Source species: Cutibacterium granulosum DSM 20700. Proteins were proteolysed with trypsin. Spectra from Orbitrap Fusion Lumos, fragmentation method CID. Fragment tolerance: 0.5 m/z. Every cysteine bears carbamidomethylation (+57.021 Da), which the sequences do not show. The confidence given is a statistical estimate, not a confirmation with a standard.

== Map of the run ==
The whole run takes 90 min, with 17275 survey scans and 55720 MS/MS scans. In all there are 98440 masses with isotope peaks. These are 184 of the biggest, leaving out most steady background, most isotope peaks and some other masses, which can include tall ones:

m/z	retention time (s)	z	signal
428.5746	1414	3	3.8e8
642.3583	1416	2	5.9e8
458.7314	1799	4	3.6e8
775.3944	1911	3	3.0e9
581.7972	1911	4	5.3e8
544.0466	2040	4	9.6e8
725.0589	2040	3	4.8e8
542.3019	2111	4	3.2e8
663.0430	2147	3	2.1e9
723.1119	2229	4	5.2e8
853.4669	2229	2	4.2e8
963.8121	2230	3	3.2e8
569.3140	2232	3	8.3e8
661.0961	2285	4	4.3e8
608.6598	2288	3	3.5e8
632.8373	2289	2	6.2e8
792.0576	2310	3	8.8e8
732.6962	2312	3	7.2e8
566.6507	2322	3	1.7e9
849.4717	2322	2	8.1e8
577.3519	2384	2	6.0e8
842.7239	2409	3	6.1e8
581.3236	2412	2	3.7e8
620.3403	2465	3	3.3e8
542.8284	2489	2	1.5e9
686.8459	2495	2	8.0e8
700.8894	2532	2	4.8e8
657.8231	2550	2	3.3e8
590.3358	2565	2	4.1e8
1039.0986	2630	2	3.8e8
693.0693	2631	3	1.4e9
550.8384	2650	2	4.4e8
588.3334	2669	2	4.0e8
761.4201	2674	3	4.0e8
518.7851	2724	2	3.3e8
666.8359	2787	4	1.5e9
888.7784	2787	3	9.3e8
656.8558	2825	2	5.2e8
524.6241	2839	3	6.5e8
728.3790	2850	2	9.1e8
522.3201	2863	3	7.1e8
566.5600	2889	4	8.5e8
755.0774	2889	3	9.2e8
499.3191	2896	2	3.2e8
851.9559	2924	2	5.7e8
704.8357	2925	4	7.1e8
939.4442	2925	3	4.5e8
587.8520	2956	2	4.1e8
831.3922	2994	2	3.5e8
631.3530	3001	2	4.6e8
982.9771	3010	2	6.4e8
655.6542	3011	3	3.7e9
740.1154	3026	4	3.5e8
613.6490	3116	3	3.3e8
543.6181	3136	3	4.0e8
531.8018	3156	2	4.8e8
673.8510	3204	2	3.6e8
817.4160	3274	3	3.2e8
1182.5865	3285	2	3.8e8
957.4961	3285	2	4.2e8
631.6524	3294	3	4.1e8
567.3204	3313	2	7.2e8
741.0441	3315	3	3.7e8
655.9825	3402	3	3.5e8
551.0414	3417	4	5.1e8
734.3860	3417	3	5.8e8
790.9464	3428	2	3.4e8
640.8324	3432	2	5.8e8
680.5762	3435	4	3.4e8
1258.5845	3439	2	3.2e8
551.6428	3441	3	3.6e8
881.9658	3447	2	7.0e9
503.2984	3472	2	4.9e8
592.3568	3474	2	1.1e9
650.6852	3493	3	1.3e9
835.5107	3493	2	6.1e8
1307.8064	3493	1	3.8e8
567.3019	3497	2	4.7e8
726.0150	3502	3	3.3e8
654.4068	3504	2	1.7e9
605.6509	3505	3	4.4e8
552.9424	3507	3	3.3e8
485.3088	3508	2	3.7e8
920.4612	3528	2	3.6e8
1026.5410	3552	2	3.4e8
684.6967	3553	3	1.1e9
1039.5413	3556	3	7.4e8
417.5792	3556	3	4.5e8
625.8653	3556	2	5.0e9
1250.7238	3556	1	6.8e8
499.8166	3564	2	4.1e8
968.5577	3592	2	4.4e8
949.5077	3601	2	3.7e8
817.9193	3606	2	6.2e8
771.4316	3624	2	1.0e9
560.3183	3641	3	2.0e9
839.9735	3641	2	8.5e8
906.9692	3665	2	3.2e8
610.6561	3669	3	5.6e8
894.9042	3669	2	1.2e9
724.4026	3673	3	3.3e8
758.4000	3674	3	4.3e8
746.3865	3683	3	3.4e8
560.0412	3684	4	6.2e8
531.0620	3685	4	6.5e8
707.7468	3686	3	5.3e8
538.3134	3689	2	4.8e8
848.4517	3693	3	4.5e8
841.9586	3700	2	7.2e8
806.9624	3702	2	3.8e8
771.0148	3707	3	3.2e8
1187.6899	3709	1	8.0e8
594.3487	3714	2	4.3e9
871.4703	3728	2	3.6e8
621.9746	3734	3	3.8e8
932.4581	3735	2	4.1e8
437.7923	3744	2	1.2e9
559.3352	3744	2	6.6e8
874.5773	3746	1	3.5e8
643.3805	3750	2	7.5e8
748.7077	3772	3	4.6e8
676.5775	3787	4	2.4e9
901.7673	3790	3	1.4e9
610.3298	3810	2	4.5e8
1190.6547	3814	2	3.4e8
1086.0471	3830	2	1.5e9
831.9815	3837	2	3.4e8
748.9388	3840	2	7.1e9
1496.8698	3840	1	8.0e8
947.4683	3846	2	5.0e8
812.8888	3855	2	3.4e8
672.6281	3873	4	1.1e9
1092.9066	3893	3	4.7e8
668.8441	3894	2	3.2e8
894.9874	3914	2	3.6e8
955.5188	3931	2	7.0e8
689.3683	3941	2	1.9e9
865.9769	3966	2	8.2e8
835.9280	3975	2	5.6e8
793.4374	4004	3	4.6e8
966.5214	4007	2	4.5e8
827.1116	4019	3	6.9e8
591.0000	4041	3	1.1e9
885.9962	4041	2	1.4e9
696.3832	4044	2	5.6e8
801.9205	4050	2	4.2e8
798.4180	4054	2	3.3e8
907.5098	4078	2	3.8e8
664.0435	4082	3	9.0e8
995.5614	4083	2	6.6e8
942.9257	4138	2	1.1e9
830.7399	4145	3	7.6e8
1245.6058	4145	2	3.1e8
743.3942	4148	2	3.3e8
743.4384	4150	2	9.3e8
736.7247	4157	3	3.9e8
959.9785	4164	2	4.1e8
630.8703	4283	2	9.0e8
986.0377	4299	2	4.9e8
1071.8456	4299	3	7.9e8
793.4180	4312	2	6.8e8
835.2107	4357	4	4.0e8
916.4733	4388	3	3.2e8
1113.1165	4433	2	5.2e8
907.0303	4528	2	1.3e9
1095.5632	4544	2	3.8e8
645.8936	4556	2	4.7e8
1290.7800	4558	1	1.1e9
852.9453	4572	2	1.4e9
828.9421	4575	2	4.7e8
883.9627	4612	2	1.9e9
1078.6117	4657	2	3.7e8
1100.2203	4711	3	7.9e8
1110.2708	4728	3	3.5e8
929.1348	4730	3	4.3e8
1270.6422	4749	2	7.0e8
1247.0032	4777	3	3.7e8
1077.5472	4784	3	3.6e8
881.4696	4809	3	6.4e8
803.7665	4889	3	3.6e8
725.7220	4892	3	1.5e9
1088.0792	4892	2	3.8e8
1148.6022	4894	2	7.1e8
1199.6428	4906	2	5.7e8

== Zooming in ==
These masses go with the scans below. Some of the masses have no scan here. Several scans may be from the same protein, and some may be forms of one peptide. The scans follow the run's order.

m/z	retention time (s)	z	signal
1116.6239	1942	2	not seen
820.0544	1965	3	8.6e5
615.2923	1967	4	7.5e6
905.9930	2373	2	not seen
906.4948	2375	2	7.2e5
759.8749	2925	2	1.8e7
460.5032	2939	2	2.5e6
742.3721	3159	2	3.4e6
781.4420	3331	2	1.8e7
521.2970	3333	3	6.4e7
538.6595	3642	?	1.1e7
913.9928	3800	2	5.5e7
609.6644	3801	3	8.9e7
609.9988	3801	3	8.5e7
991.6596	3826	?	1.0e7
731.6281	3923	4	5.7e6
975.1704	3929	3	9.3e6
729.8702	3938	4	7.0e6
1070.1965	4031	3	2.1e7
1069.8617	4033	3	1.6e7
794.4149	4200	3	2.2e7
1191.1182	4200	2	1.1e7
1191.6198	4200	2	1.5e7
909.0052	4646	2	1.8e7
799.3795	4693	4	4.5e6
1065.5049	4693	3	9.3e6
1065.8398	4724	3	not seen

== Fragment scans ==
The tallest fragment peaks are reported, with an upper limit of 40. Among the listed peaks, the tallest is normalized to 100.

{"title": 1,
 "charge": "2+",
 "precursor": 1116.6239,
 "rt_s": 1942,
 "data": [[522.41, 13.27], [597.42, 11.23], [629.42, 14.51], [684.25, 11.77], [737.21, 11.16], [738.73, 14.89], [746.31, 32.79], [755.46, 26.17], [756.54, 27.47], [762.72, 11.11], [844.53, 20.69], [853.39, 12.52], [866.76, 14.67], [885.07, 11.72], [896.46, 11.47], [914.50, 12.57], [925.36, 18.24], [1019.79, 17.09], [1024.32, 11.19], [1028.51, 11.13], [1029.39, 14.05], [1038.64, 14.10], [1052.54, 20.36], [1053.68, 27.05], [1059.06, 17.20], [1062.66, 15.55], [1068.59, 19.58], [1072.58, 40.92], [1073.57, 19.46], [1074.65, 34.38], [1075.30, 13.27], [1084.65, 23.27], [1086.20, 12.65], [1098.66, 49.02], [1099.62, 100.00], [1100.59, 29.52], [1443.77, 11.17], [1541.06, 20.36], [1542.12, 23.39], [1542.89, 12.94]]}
Putative IDs:
- [+42.0106]-MTVNLGMPTPPIPTLAPRRK, 60%
Fragment assignments: b10 = 1084.65; y13 = 1443.77

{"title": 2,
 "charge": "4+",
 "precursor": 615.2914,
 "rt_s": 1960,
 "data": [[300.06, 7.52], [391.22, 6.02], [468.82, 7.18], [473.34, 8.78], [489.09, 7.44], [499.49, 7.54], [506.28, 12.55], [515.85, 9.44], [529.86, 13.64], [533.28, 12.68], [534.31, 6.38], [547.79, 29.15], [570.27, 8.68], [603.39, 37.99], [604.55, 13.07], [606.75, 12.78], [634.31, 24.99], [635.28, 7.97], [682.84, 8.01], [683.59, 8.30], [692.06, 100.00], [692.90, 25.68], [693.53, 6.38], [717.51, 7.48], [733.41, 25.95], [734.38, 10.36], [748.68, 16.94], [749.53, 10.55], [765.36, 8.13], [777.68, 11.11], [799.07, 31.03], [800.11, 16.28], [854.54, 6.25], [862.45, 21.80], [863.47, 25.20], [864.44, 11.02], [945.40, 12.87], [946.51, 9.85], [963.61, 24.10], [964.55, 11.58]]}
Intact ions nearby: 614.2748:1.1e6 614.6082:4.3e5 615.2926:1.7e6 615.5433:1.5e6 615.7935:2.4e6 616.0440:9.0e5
Putative IDs:
- KFDDQVETICQSAHEHGTSLR, 99%
Fragment assignments: b3 = 391.22; y8^2+ = 468.82; y13^3+ = 499.49; b4 = 506.28; y5 = 533.28; y10^2+ = 547.79; b5 = 634.31; b5 13C = 635.28; b11^2+ or y12-H2O^2+ = 682.84; y12^2+ = 692.06; b12-H2O^2+ = 717.51; b6 = 733.41; b6 13C = 734.38; y13^2+ = 748.68; y20^3+ = 777.68; y14^2+ = 799.07; y15-H2O^2+ = 854.54; b7 = 862.45; y15^2+ = 863.47; b8-H2O = 945.40; b8-H2O 13C = 946.51; b16^2+ or b8 = 963.61

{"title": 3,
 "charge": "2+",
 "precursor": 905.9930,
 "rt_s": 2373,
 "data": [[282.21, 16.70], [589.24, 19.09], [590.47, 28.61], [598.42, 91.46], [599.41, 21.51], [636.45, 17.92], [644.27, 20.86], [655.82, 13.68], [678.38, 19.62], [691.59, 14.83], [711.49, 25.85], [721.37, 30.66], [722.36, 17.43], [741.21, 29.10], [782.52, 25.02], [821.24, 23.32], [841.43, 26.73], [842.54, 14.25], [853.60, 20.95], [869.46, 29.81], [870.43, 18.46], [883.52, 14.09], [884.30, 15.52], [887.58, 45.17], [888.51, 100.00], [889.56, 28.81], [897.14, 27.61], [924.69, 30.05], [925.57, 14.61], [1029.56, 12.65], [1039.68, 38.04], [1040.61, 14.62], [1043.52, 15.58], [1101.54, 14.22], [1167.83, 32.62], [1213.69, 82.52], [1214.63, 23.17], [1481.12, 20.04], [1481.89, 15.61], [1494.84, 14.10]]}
Putative IDs:
- VACPTDKDAAALPAIVAK, 99%
Fragment assignments: y6 = 598.42; y6 13C = 599.41; b6 = 644.27; b14^2+ = 691.59; y7 = 711.49; y15^2+ = 741.21; y8 = 782.52; y16^2+ = 821.24; y9 = 853.60; b8-H2O = 869.46; b8 = 887.58; precursor-H2O^2+ = 897.14; y10 = 924.69; y10 13C = 925.57; b10 = 1029.56; y11 = 1039.68; y11 13C = 1040.61; y12 = 1167.83; b12 = 1213.69; b12 13C = 1214.63; b15 = 1494.84

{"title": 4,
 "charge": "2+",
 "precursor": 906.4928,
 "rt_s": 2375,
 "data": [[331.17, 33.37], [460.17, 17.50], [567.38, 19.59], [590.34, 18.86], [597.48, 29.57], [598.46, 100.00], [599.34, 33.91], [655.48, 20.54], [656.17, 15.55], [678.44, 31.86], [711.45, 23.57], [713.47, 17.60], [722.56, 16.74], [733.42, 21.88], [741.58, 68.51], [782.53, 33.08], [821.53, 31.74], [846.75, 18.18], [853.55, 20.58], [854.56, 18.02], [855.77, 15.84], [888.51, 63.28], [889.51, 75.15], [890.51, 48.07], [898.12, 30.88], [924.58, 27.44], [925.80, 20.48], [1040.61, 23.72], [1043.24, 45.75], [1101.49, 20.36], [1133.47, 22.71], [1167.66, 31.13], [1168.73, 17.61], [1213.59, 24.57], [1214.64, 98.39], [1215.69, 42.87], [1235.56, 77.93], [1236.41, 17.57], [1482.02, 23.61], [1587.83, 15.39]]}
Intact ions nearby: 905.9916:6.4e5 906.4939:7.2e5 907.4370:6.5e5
Putative IDs:
- VACPTDKDAAALPAIVAK at M+1, 90%
Fragment assignments: b3 = 331.17; y6 = 598.46; y6 13C = 599.34; y7 = 711.45; y8 = 782.53; y9 = 853.55; y10 = 924.58; y12 = 1167.66; y12 13C = 1168.73; b12 = 1213.59

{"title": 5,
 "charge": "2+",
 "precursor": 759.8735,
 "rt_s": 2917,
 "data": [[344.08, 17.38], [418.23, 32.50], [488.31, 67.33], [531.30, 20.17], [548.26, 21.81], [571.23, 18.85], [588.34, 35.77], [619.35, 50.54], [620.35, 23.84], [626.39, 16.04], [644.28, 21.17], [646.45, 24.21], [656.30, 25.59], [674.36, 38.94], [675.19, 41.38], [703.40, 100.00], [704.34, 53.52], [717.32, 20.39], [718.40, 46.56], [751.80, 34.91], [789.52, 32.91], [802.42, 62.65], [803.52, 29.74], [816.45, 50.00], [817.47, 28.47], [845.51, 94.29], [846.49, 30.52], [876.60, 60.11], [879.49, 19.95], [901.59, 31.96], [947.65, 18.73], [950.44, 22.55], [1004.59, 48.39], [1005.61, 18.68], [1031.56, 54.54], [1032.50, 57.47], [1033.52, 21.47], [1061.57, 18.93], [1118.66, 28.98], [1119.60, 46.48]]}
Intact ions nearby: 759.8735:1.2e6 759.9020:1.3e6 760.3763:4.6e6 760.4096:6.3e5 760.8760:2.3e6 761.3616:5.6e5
Putative IDs:
- VAVMGCVVN[+0.9840]GIGEGR, 99%
Fragment assignments: y4 = 418.23; y5 = 531.30; y6-NH3 = 571.23; y6 = 588.34; y13^2+ = 675.19; y7 = 703.40; y7 13C = 704.34; b7 = 717.32; y8 = 802.42; y8 13C = 803.52; b8 = 816.45; b8 13C = 817.47; y9 = 901.59; y10 = 1061.57; y11 = 1118.66

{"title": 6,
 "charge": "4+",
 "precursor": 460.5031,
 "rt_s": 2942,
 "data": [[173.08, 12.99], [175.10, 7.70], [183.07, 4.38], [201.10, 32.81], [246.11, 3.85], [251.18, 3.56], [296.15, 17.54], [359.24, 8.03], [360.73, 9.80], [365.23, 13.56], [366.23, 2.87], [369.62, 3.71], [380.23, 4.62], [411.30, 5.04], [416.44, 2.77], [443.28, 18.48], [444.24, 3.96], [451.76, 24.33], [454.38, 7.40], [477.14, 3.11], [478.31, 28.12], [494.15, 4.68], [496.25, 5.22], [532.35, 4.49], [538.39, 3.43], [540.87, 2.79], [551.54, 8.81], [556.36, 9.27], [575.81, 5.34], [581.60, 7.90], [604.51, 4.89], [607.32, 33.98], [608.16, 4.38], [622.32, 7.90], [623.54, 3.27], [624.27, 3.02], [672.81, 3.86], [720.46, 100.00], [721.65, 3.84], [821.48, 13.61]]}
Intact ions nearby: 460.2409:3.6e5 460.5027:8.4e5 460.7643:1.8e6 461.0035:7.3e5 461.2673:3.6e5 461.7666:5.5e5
Putative IDs: no confident match

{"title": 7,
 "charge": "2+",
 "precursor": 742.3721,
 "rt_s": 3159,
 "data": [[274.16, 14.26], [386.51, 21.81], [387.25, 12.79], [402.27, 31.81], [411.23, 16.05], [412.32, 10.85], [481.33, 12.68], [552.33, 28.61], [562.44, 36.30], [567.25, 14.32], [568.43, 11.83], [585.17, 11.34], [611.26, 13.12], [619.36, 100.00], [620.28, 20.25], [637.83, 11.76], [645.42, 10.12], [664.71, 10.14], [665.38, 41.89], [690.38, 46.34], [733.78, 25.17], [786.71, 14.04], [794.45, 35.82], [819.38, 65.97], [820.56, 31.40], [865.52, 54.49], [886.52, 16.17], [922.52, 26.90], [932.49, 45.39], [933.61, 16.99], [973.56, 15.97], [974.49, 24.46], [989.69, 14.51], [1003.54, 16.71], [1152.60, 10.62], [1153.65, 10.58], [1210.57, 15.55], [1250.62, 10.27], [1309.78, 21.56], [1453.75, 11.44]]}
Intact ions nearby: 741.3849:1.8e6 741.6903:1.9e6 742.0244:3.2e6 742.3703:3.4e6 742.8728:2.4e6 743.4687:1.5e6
Putative IDs:
- YVFAAIEAGCGAVR, 99%
Fragment assignments: y2 = 274.16; y4 = 402.27; b4 = 481.33; b5 = 552.33; y5 = 562.44; y12^2+ = 611.26; y6 = 619.36; y6 13C = 620.28; b6 = 665.38; y7 = 690.38; b7 = 794.45; y8 = 819.38; y8 13C = 820.56; b8 = 865.52; b9 = 922.52; y9 = 932.49; y9 13C = 933.61; y10 = 1003.54; b12 = 1210.57; b13 = 1309.78

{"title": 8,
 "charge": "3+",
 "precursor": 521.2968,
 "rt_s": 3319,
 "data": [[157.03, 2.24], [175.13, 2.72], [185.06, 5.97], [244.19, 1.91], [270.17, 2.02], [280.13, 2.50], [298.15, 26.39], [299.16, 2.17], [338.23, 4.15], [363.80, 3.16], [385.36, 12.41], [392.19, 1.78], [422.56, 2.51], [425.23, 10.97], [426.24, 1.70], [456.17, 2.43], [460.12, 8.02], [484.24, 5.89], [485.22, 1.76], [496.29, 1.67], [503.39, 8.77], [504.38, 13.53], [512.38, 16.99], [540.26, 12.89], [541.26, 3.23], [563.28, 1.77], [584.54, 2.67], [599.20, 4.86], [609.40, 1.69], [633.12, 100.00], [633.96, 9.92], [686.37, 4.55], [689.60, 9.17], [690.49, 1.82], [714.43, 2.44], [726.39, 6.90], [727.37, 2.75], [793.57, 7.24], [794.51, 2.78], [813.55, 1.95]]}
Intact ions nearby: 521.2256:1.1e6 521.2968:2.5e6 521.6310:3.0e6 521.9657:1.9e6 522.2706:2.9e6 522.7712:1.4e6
Putative IDs:
- SPIPVIADIHFQPK, 90%
Fragment assignments: a2 = 157.03; b2 = 185.06; y2 = 244.19; a3 = 270.17; b3-H2O = 280.13; b3 = 298.15; y6^2+ = 385.36; y12^3+ = 460.12; y10^2+ = 584.54; y11^2+ = 633.12; y12^2+ = 689.60; b8 = 793.57; b8 13C = 794.51

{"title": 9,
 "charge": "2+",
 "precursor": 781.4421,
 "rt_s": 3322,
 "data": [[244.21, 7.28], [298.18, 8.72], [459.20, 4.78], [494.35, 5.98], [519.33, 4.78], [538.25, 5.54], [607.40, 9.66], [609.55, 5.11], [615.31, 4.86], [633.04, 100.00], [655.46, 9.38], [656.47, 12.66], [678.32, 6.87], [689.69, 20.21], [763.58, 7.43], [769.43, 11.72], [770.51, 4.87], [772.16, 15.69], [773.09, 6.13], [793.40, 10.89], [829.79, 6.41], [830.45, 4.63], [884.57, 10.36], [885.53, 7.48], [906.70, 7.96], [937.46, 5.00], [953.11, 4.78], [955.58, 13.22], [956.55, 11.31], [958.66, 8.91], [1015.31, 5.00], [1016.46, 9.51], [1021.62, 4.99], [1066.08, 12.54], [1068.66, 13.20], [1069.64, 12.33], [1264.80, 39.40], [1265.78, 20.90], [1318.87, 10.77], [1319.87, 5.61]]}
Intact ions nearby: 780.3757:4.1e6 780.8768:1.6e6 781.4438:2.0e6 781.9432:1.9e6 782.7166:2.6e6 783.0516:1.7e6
Same neutral mass as scan 8, at another charge and at about the same time. Recurring here: that scan's b3, b8, y2, y11^2+ and y12^2+.
Putative IDs:
- SPIPVIADIHFQPK, 99%
Fragment assignments: y2 = 244.21; b3 = 298.18; b5 = 494.35; y4 = 519.33; b6 = 607.40; y11^2+ = 633.04; y5 = 656.47; y12^2+ = 689.69; y6 = 769.43; y6 13C = 770.51; b8 = 793.40; y7 = 884.57; y7 13C = 885.53; b9 = 906.70; y8-H2O = 937.46; y8 = 955.58; y9 = 1068.66; y11 = 1264.80; y11 13C = 1265.78; b12 = 1318.87; b12 13C = 1319.87

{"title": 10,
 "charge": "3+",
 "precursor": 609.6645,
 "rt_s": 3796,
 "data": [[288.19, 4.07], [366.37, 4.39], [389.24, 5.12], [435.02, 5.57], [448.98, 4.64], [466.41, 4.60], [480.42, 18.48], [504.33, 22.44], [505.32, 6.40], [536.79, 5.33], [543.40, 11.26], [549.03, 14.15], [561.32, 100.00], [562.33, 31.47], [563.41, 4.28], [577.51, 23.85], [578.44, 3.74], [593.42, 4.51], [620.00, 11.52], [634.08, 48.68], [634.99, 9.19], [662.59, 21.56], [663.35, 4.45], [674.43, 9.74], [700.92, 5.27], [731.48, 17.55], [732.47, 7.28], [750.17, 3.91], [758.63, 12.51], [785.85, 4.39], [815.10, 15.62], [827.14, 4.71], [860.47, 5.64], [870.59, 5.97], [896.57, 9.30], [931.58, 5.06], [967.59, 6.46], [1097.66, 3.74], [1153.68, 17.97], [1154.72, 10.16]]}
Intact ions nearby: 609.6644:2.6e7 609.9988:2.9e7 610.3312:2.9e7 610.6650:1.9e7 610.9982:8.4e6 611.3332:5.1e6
Putative IDs:
- SAVAFGHLLAEGIGDTIR, 99%
Fragment assignments: y2 = 288.19; y7^2+ = 366.37; y3 = 389.24; b9^2+ = 448.98; y9^2+ = 466.41; y4 = 504.33; y5-H2O = 543.40; b11^2+ = 549.03; y5 = 561.32; y5 13C = 562.33; b12^2+ = 577.51; b13^2+ = 634.08; b14^2+ = 662.59; y6 = 674.43; y7 = 731.48; y7 13C = 732.47; y14^2+ = 750.17; b17^2+ = 827.14; y8 = 860.47; y17^2+ = 870.59; b9 = 896.57; y9 = 931.58; b10 = 967.59; b12 = 1153.68; b12 13C = 1154.72

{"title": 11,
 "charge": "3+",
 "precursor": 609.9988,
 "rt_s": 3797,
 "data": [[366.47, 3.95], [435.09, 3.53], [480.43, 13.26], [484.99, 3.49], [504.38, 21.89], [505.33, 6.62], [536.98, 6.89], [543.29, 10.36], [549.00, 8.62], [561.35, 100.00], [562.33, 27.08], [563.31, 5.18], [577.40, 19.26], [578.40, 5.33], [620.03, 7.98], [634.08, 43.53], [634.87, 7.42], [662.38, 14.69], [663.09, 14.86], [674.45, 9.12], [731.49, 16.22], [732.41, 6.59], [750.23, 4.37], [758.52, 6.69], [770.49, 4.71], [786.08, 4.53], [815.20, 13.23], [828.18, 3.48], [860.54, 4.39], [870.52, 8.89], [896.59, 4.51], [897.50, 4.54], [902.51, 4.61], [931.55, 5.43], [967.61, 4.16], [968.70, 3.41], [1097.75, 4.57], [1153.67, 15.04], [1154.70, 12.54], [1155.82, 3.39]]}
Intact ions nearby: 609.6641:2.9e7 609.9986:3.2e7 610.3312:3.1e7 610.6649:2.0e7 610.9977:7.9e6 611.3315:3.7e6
Putative IDs:
- SAVAFGHLLAEGIGDTIR at M+1, 99%
Fragment assignments: y4 = 504.38; y5-H2O = 543.29; b11^2+ = 549.00; y5 = 561.35; y5 13C = 562.33; b12^2+ = 577.40; b13^2+ = 634.08; b14^2+ = 662.38; y6 = 674.45; y7 = 731.49; y7 13C = 732.41; y14^2+ = 750.23; b16^2+ = 770.49; y8 = 860.54; y17^2+ = 870.52; b9 = 896.59; y9 = 931.55; b10 = 967.61; b12 = 1153.67; b12 13C = 1154.70

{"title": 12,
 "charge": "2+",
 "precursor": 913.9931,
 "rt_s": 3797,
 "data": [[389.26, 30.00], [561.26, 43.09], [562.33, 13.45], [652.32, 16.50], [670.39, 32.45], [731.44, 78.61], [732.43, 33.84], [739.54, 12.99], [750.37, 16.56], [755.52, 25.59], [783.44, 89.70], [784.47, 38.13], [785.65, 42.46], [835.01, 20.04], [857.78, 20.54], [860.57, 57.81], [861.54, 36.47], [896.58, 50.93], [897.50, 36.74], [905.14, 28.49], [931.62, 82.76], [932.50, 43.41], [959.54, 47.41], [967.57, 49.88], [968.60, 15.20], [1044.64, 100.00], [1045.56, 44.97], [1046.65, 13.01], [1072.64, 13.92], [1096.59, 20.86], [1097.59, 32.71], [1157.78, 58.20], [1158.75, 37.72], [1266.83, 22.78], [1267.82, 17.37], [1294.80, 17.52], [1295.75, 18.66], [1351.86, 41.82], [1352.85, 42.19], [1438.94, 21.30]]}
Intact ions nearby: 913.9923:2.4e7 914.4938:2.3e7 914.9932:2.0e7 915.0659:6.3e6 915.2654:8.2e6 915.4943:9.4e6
The same neutral mass as scan 10, at another charge and at about the same time. Recurring here: scan 10's b9, b10, y3, y5, y7, y8, y9 and y14^2+.
Putative IDs:
- SAVAFGHLLAEGIGDTIR, 99%
Fragment assignments: y3 = 389.26; y5 = 561.26; y5 13C = 562.33; b7-H2O = 652.32; b7 = 670.39; y7 = 731.44; y7 13C = 732.43; y14^2+ = 750.37; a8 = 755.52; b8 = 783.44; b8 13C = 784.47; y15^2+ = 785.65; y16^2+ = 835.01; y8 = 860.57; y8 13C = 861.54; b9 = 896.58; b9 13C = 897.50; precursor-H2O^2+ = 905.14; y9 = 931.62; y9 13C = 932.50; b10 = 967.57; b10 13C = 968.60; y10 = 1044.64; y10 13C = 1045.56; b11 = 1096.59; y11 = 1157.78; y11 13C = 1158.75; b13 = 1266.83; b13 13C = 1267.82; y12 = 1294.80; a14 = 1295.75; y13 = 1351.86; y13 13C = 1352.85; b15 = 1438.94

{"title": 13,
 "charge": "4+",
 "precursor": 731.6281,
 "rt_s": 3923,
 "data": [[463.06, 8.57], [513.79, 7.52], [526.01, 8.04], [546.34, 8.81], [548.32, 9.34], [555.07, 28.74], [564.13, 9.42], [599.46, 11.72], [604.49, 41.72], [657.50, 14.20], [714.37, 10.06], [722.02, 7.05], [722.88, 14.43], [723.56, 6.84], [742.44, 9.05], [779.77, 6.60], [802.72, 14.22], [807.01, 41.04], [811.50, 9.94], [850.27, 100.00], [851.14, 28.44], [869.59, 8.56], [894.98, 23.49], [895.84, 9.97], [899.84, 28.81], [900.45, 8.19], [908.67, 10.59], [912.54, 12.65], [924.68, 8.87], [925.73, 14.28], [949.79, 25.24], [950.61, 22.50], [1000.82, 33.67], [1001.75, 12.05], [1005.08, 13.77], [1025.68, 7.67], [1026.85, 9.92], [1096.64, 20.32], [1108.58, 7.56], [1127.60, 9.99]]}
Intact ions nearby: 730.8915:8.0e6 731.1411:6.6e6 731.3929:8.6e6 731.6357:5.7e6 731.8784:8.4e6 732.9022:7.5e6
Putative IDs:
- IFQHGEVITTVSEDQIVDTLVSEAHR, 90%
Fragment assignments: b8^2+ = 463.06; b10^2+ or y10^2+ = 564.13; y5 = 599.46; y7 or b7 = 811.50; y15^2+ = 850.27; y16^2+ or b16^2+ = 899.84; y8 = 912.54; b8 = 924.68; y18^2+ = 1000.82; b9 = 1025.68

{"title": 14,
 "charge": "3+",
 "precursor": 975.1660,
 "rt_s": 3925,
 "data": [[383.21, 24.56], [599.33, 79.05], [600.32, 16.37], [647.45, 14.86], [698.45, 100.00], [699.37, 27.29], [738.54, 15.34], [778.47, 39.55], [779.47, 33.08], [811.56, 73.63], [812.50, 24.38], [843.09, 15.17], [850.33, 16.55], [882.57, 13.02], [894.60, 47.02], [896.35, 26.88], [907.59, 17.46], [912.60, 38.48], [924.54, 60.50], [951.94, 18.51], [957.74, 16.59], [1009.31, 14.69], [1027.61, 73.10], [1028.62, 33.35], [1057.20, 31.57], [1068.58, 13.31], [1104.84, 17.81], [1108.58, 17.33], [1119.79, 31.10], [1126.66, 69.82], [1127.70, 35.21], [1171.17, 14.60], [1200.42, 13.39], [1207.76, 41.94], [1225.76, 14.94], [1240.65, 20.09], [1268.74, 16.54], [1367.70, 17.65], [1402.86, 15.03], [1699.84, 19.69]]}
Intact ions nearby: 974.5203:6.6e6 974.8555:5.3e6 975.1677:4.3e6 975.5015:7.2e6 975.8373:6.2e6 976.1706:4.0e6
The same neutral mass as scan 13, in a different charge state and at about the same time. Recurring here: that scan's b8, y5, y8 and y15^2+.
Putative IDs:
- IFQHGEVITTVSEDQIVDTLVSEAHR, 99%
Fragment assignments: y3 = 383.21; y5 = 599.33; y5 13C = 600.32; y6 = 698.45; y6 13C = 699.37; y20^3+ = 738.54; y7 or b7 = 811.56; b15^2+ = 843.09; y15^2+ = 850.33; y8-H2O = 894.60; b8-NH3 = 907.59; y8 = 912.60; b8 = 924.54; y9 = 1027.61; y9 13C = 1028.62; b19^2+ or y19^2+ = 1057.20; b20-H2O^2+ = 1104.84; b10-H2O or y10-H2O = 1108.58; y10 or b10 = 1126.66; y21^2+ = 1171.17; b11-H2O = 1207.76; b11 = 1225.76; y12 = 1367.70

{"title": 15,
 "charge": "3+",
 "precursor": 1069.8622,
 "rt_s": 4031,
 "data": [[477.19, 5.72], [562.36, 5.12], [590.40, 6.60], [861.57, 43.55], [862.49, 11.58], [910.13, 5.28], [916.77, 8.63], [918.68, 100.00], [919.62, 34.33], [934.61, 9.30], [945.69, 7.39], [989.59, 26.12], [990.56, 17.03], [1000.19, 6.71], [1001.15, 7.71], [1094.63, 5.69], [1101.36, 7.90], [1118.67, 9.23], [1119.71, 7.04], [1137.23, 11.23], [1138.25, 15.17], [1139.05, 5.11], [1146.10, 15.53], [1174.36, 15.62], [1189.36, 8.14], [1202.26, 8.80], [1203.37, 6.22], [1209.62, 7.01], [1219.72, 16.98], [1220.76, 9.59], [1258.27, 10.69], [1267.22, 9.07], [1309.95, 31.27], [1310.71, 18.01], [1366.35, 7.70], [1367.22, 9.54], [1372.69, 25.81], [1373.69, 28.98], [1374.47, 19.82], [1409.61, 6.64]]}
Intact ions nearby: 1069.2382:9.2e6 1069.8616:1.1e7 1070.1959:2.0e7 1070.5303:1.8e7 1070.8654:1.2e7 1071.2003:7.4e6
Putative IDs:
- AYELLSQECDYPLHLGVTEAGPAFQGTIK, 99%
Fragment assignments: b4 = 477.19; a5 = 562.36; b5 = 590.40; y8 = 861.57; y8 13C = 862.49; y9 or y18^2+ = 918.68; b8 = 934.61; b16^2+ = 945.69; y10 = 989.59; y10 13C = 990.56; y19^2+ = 1000.19; b9 = 1094.63; y11 = 1118.67; y11 13C = 1119.71; b21^2+ = 1174.36; y22^2+ = 1202.26; b10 = 1209.62; y12 = 1219.72; y12 13C = 1220.76; b23^2+ = 1258.27; y24^2+ = 1309.95; y25^2+ = 1366.35; b11 = 1372.69

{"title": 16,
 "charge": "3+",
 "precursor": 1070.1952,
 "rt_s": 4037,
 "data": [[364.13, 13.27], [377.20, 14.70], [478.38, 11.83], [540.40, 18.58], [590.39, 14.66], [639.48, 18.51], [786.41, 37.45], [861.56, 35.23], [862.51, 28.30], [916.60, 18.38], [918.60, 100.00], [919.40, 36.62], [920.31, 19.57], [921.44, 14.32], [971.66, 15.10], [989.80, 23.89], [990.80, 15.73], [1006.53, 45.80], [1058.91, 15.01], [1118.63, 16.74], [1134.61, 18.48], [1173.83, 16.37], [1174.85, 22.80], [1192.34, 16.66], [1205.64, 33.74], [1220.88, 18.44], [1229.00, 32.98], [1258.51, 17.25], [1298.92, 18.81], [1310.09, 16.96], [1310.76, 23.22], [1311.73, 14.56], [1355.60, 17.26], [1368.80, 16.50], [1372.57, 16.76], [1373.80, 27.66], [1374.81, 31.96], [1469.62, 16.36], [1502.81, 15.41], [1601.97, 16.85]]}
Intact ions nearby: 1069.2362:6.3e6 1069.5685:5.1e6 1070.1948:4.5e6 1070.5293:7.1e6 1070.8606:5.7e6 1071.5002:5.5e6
Putative IDs:
- AYELLSQECDYPLHLGVTEAGPAFQGTIK at M+1, 55%
- AYELLSQECDYPLHLGVTEAGPAFQ[+0.9840]GTIK, 30%
Either deamidation, or the instrument picked a heavier isotope.
Fragment assignments (first sequence): b3 = 364.13; b5 = 590.39; y8 = 861.56; b8-H2O = 916.60; y9 = 918.60; y9 13C = 919.40; y10-H2O = 971.66; y10 = 989.80; y10 13C = 990.80; y11 = 1118.63; b23^2+ = 1258.51; y24^2+ = 1310.09; b11-NH3 = 1355.60; b11 = 1372.57; b12 = 1469.62

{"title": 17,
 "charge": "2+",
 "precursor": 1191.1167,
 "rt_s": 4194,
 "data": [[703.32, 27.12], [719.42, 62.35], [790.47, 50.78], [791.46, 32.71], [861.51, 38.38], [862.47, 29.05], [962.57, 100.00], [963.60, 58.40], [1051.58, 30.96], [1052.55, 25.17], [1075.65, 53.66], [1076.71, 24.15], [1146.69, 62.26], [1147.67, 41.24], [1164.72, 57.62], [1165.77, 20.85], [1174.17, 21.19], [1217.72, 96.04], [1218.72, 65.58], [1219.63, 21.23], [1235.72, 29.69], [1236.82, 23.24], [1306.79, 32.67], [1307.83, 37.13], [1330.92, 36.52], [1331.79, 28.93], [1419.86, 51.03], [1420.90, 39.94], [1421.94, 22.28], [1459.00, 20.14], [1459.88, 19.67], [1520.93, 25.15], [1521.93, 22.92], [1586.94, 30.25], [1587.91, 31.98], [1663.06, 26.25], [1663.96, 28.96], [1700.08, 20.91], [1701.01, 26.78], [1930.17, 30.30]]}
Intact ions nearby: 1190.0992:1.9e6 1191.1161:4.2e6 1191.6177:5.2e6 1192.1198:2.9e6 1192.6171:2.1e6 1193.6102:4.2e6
Putative IDs:
- THDVGATLQQIAALTAAGCDIVR, 99%
Fragment assignments: y6 = 719.42; y7 = 790.47; y7 13C = 791.46; y8 = 861.51; y9 = 962.57; y9 13C = 963.60; b10 = 1051.58; b10 13C = 1052.55; y10 = 1075.65; y10 13C = 1076.71; y11 = 1146.69; y11 13C = 1147.67; b11 = 1164.72; b11 13C = 1165.77; y12 = 1217.72; y12 13C = 1218.72; b12 = 1235.72; b12 13C = 1236.82; b13 = 1306.79; y13 = 1330.92; y13 13C = 1331.79; b14 = 1419.86; b14 13C = 1420.90; y14 = 1459.00; y14 13C = 1459.88; b15 = 1520.93; b15 13C = 1521.93; y15 = 1586.94; y15 13C = 1587.91; b17 = 1663.06; b17 13C = 1663.96; y16 = 1700.08; y16 13C = 1701.01

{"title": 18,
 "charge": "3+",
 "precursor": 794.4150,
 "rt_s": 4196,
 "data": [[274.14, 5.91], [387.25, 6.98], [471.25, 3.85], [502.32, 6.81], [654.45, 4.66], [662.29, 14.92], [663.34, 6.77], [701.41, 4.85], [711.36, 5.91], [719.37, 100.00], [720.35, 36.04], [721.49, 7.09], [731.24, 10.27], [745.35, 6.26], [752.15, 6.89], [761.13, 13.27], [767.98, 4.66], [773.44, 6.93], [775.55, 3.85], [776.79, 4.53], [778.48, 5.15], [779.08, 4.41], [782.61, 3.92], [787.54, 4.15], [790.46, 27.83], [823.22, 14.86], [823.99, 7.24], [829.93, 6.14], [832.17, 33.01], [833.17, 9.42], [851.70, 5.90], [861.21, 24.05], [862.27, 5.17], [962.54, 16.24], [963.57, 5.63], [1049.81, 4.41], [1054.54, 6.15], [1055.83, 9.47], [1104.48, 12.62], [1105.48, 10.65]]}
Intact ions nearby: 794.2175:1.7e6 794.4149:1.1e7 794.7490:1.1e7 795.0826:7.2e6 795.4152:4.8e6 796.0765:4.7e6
Same neutral mass as scan 17, at another charge and at about the same time. Recurring here: scan 17's y6, y7 and y9.
Putative IDs:
- THDVGATLQQIAALTAAGCDIVR, 90%
Fragment assignments: y2 = 274.14; y3 = 387.25; y4 = 502.32; y5 = 662.29; y5 13C = 663.34; y6 = 719.37; y6 13C = 720.35; b15^2+ = 761.13; y7-NH3 = 773.44; b16-H2O^2+ = 787.54; y7 = 790.46; b17-H2O^2+ = 823.22; b17^2+ = 832.17; y9 = 962.54; y9 13C = 963.57; b21^2+ = 1054.54; b22^2+ = 1104.48

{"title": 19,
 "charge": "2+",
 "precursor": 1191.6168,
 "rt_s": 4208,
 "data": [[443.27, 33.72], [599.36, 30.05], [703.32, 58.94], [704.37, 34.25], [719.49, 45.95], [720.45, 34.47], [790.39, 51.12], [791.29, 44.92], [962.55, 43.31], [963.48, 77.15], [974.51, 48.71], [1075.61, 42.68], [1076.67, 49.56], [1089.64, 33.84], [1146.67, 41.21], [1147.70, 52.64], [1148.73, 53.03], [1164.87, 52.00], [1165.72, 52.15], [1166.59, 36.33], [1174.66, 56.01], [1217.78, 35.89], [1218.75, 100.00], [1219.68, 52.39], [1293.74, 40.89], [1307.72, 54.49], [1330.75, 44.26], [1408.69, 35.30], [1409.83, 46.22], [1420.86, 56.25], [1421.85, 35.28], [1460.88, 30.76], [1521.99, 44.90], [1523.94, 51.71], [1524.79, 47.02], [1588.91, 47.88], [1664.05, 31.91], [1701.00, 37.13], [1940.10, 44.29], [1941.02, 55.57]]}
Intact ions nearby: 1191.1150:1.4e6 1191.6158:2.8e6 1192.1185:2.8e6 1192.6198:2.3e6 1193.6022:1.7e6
Putative IDs:
- THDVGATLQQ[+0.9840]IAALTAAGCDIVR, 40%
- THDVGATLQ[+0.9840]QIAALTAAGCDIVR, 40%
These differ only in where the modification sits.
Fragment assignments (first sequence): y6 = 719.49; y7 = 790.39; y9 = 962.55; y10 = 1075.61; y11 = 1146.67; b11-H2O = 1147.70; b11 = 1165.72; b11 13C = 1166.59; y12 = 1217.78; b13 = 1307.72; y13 = 1330.75; b14 = 1420.86; b14 13C = 1421.85; b15 = 1521.99; b17 = 1664.05; y16 = 1701.00

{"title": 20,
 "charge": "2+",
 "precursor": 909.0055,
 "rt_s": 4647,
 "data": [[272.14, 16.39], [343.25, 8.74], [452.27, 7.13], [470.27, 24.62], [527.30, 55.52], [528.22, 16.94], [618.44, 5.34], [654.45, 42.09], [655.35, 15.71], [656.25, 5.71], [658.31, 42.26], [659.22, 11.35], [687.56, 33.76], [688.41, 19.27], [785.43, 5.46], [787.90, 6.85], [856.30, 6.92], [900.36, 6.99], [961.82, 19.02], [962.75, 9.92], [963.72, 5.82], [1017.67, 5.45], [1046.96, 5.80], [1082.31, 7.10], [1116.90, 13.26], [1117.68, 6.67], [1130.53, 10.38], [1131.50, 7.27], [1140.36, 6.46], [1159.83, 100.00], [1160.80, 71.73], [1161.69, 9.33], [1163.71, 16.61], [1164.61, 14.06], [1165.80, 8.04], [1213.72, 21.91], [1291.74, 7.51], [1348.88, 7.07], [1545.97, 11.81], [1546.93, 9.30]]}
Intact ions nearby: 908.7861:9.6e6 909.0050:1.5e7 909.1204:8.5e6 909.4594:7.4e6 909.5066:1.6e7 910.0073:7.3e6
Putative IDs:
- [+42.0106]-TVNLGMPTPPIPTLAPR, 99%
Fragment assignments: y2 = 272.14; y3 = 343.25; b4-H2O = 452.27; b4 = 470.27; b5 = 527.30; b5 13C = 528.22; y6 = 654.45; y6 13C = 655.35; b6 = 658.31; b6 13C = 659.22; y15^2+ = 787.90; b8 = 856.30; y9 = 961.82; y9 13C = 962.75; y11 = 1159.83; y11 13C = 1160.80; b11 = 1163.71; b11 13C = 1164.61; b15 = 1545.97; b15 13C = 1546.93

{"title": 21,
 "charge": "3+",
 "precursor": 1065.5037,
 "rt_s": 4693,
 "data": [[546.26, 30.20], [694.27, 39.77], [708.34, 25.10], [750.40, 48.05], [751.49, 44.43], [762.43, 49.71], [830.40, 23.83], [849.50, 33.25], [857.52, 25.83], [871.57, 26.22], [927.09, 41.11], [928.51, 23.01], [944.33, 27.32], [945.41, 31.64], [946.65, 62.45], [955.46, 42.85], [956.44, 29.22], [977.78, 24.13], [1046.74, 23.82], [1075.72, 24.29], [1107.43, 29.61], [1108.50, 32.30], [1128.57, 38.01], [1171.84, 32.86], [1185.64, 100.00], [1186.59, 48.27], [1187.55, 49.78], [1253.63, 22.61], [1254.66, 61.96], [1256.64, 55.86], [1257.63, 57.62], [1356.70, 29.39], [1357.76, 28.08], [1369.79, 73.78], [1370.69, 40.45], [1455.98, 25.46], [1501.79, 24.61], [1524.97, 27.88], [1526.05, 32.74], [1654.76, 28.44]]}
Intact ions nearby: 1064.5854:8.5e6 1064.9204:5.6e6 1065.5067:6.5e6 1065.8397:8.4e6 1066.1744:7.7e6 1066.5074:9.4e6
Putative IDs:
- HGSATAEAMVESALWEASLFEQVGFHDFK, 90%
Fragment assignments: y4 = 546.26; b8-NH3 = 708.34; y6 = 750.40; b15-H2O^2+ = 762.43; y7 = 849.50; b17^2+ = 871.57; b10 = 955.46; b10 13C = 956.44; y10 = 1253.63; b28^2+ = 1524.97

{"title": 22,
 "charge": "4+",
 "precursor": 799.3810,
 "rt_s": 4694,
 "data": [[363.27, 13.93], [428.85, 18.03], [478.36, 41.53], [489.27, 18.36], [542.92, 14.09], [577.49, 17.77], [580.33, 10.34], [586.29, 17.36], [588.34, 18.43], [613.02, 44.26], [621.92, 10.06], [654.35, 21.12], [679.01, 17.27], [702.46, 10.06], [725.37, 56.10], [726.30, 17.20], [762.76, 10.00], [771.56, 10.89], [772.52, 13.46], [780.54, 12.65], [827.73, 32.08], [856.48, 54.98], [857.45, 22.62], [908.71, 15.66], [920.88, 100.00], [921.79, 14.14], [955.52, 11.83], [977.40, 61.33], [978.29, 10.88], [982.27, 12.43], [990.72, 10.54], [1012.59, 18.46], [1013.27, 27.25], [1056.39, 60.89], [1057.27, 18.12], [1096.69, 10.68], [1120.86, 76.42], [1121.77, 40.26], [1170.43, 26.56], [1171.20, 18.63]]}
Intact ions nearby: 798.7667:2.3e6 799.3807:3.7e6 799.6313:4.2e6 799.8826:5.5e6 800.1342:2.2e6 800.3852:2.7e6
Putative IDs:
- HGSATAEAMVESALWEASLFEQVGFHDFK, 90%
Fragment assignments: b8^2+ = 363.27; b9^2+ = 428.85; b10^2+ = 478.36; y8^2+ = 489.27; b11^2+ = 542.92; b12^2+ = 586.29; b13^2+ = 621.92; b7 = 654.35; b8 = 725.37; b8 13C = 726.30; b15^2+ = 771.56; y20^3+ = 780.54; y14^2+ = 827.73; b9 = 856.48; b9 13C = 857.45; y15^2+ = 920.88; b10 = 955.52; y8 or y16^2+ = 977.40; y17^2+ = 1012.59; y18^2+ = 1056.39; y19^2+ = 1120.86; y20^2+ = 1170.43

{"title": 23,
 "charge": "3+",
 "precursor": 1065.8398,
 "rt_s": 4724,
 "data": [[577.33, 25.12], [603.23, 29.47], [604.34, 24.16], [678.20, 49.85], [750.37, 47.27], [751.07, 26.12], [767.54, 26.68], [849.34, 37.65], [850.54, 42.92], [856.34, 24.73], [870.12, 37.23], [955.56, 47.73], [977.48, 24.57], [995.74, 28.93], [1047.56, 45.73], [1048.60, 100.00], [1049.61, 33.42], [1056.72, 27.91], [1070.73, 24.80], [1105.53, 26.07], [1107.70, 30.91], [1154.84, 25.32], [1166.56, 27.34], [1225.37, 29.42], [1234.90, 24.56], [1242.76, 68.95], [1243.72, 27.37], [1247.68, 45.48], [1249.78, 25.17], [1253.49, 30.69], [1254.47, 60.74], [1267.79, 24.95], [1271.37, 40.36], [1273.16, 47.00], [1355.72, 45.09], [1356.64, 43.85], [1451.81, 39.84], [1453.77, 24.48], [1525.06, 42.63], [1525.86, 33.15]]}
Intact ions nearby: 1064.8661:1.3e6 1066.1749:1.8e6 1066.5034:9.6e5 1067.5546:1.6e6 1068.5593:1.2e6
Putative IDs:
- HGSATAEAMVESALWEASLFEQVGFHDFK at M+1, 70%
- HGSATAEAMVESALWEASLFEQ[+0.9840]VGFHDFK, 20%
Either deamidation, or the instrument picked a heavier isotope.
Fragment assignments (first sequence): b14^2+ = 678.20; y6 = 750.37; y7 = 849.34; b9 = 856.34; b10 = 955.56; y8 = 977.48; b13 or b24-H2O^2+ = 1242.76; y10 = 1253.49; y22^2+ = 1271.37; b14 = 1355.72; b14 13C = 1356.64; y12 = 1453.77; b28^2+ or y13 = 1525.06

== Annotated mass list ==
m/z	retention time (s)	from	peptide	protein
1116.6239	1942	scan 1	[+42.0106]-MTVNLGMPTPPIPTLAPRRK (uncertain)	ispG, if the peptide is right
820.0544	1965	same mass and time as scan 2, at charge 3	KFDDQVETICQSAHEHGTSLR	ispG
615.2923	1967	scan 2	KFDDQVETICQSAHEHGTSLR	ispG
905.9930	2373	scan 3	VACPTDKDAAALPAIVAK	ispG
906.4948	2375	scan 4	VACPTDKDAAALPAIVAK at M+1	ispG
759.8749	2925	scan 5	VAVMGCVVN[+0.9840]GIGEGR	ispG
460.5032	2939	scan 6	not assigned	-
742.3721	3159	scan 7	YVFAAIEAGCGAVR	ispG
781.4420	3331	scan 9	SPIPVIADIHFQPK	ispG
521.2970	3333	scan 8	SPIPVIADIHFQPK	ispG
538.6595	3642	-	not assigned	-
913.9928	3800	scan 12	SAVAFGHLLAEGIGDTIR	ispG
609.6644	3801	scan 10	SAVAFGHLLAEGIGDTIR	ispG
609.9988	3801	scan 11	SAVAFGHLLAEGIGDTIR at M+1	ispG
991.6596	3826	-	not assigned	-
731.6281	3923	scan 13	IFQHGEVITTVSEDQIVDTLVSEAHR	ispG
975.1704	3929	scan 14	IFQHGEVITTVSEDQIVDTLVSEAHR	ispG
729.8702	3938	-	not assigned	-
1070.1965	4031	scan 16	AYELLSQECDYPLHLGVTEAGPAFQGTIK at M+1 (uncertain)	ispG
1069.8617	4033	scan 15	AYELLSQECDYPLHLGVTEAGPAFQGTIK	ispG
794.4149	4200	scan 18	THDVGATLQQIAALTAAGCDIVR	ispG
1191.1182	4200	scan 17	THDVGATLQQIAALTAAGCDIVR	ispG
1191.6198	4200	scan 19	THDVGATLQQ[+0.9840]IAALTAAGCDIVR (site uncertain)	ispG
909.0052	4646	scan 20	[+42.0106]-TVNLGMPTPPIPTLAPR	ispG
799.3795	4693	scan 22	HGSATAEAMVESALWEASLFEQVGFHDFK	ispG
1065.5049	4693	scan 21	HGSATAEAMVESALWEASLFEQVGFHDFK	ispG
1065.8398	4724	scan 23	HGSATAEAMVESALWEASLFEQVGFHDFK at M+1 (uncertain)	ispG

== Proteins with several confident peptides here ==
- Scans 2, 3, 4, 5, 7, 8, 9, 10, 11, 12, 13, 14, 15, 16, 17, 18, 19, 20, 21, 22 and 23: 11 peptides of 4-hydroxy-3-methylbut-2-en-1-yl diphosphate synthase (flavodoxin) (ispG, A0A9X5LUZ4). These scans cover residues 11-27, 56-124, 132-152, 168-196, 210-256, 319-333 and 348-373 of its 389 residues. Scan 1 may belong here too.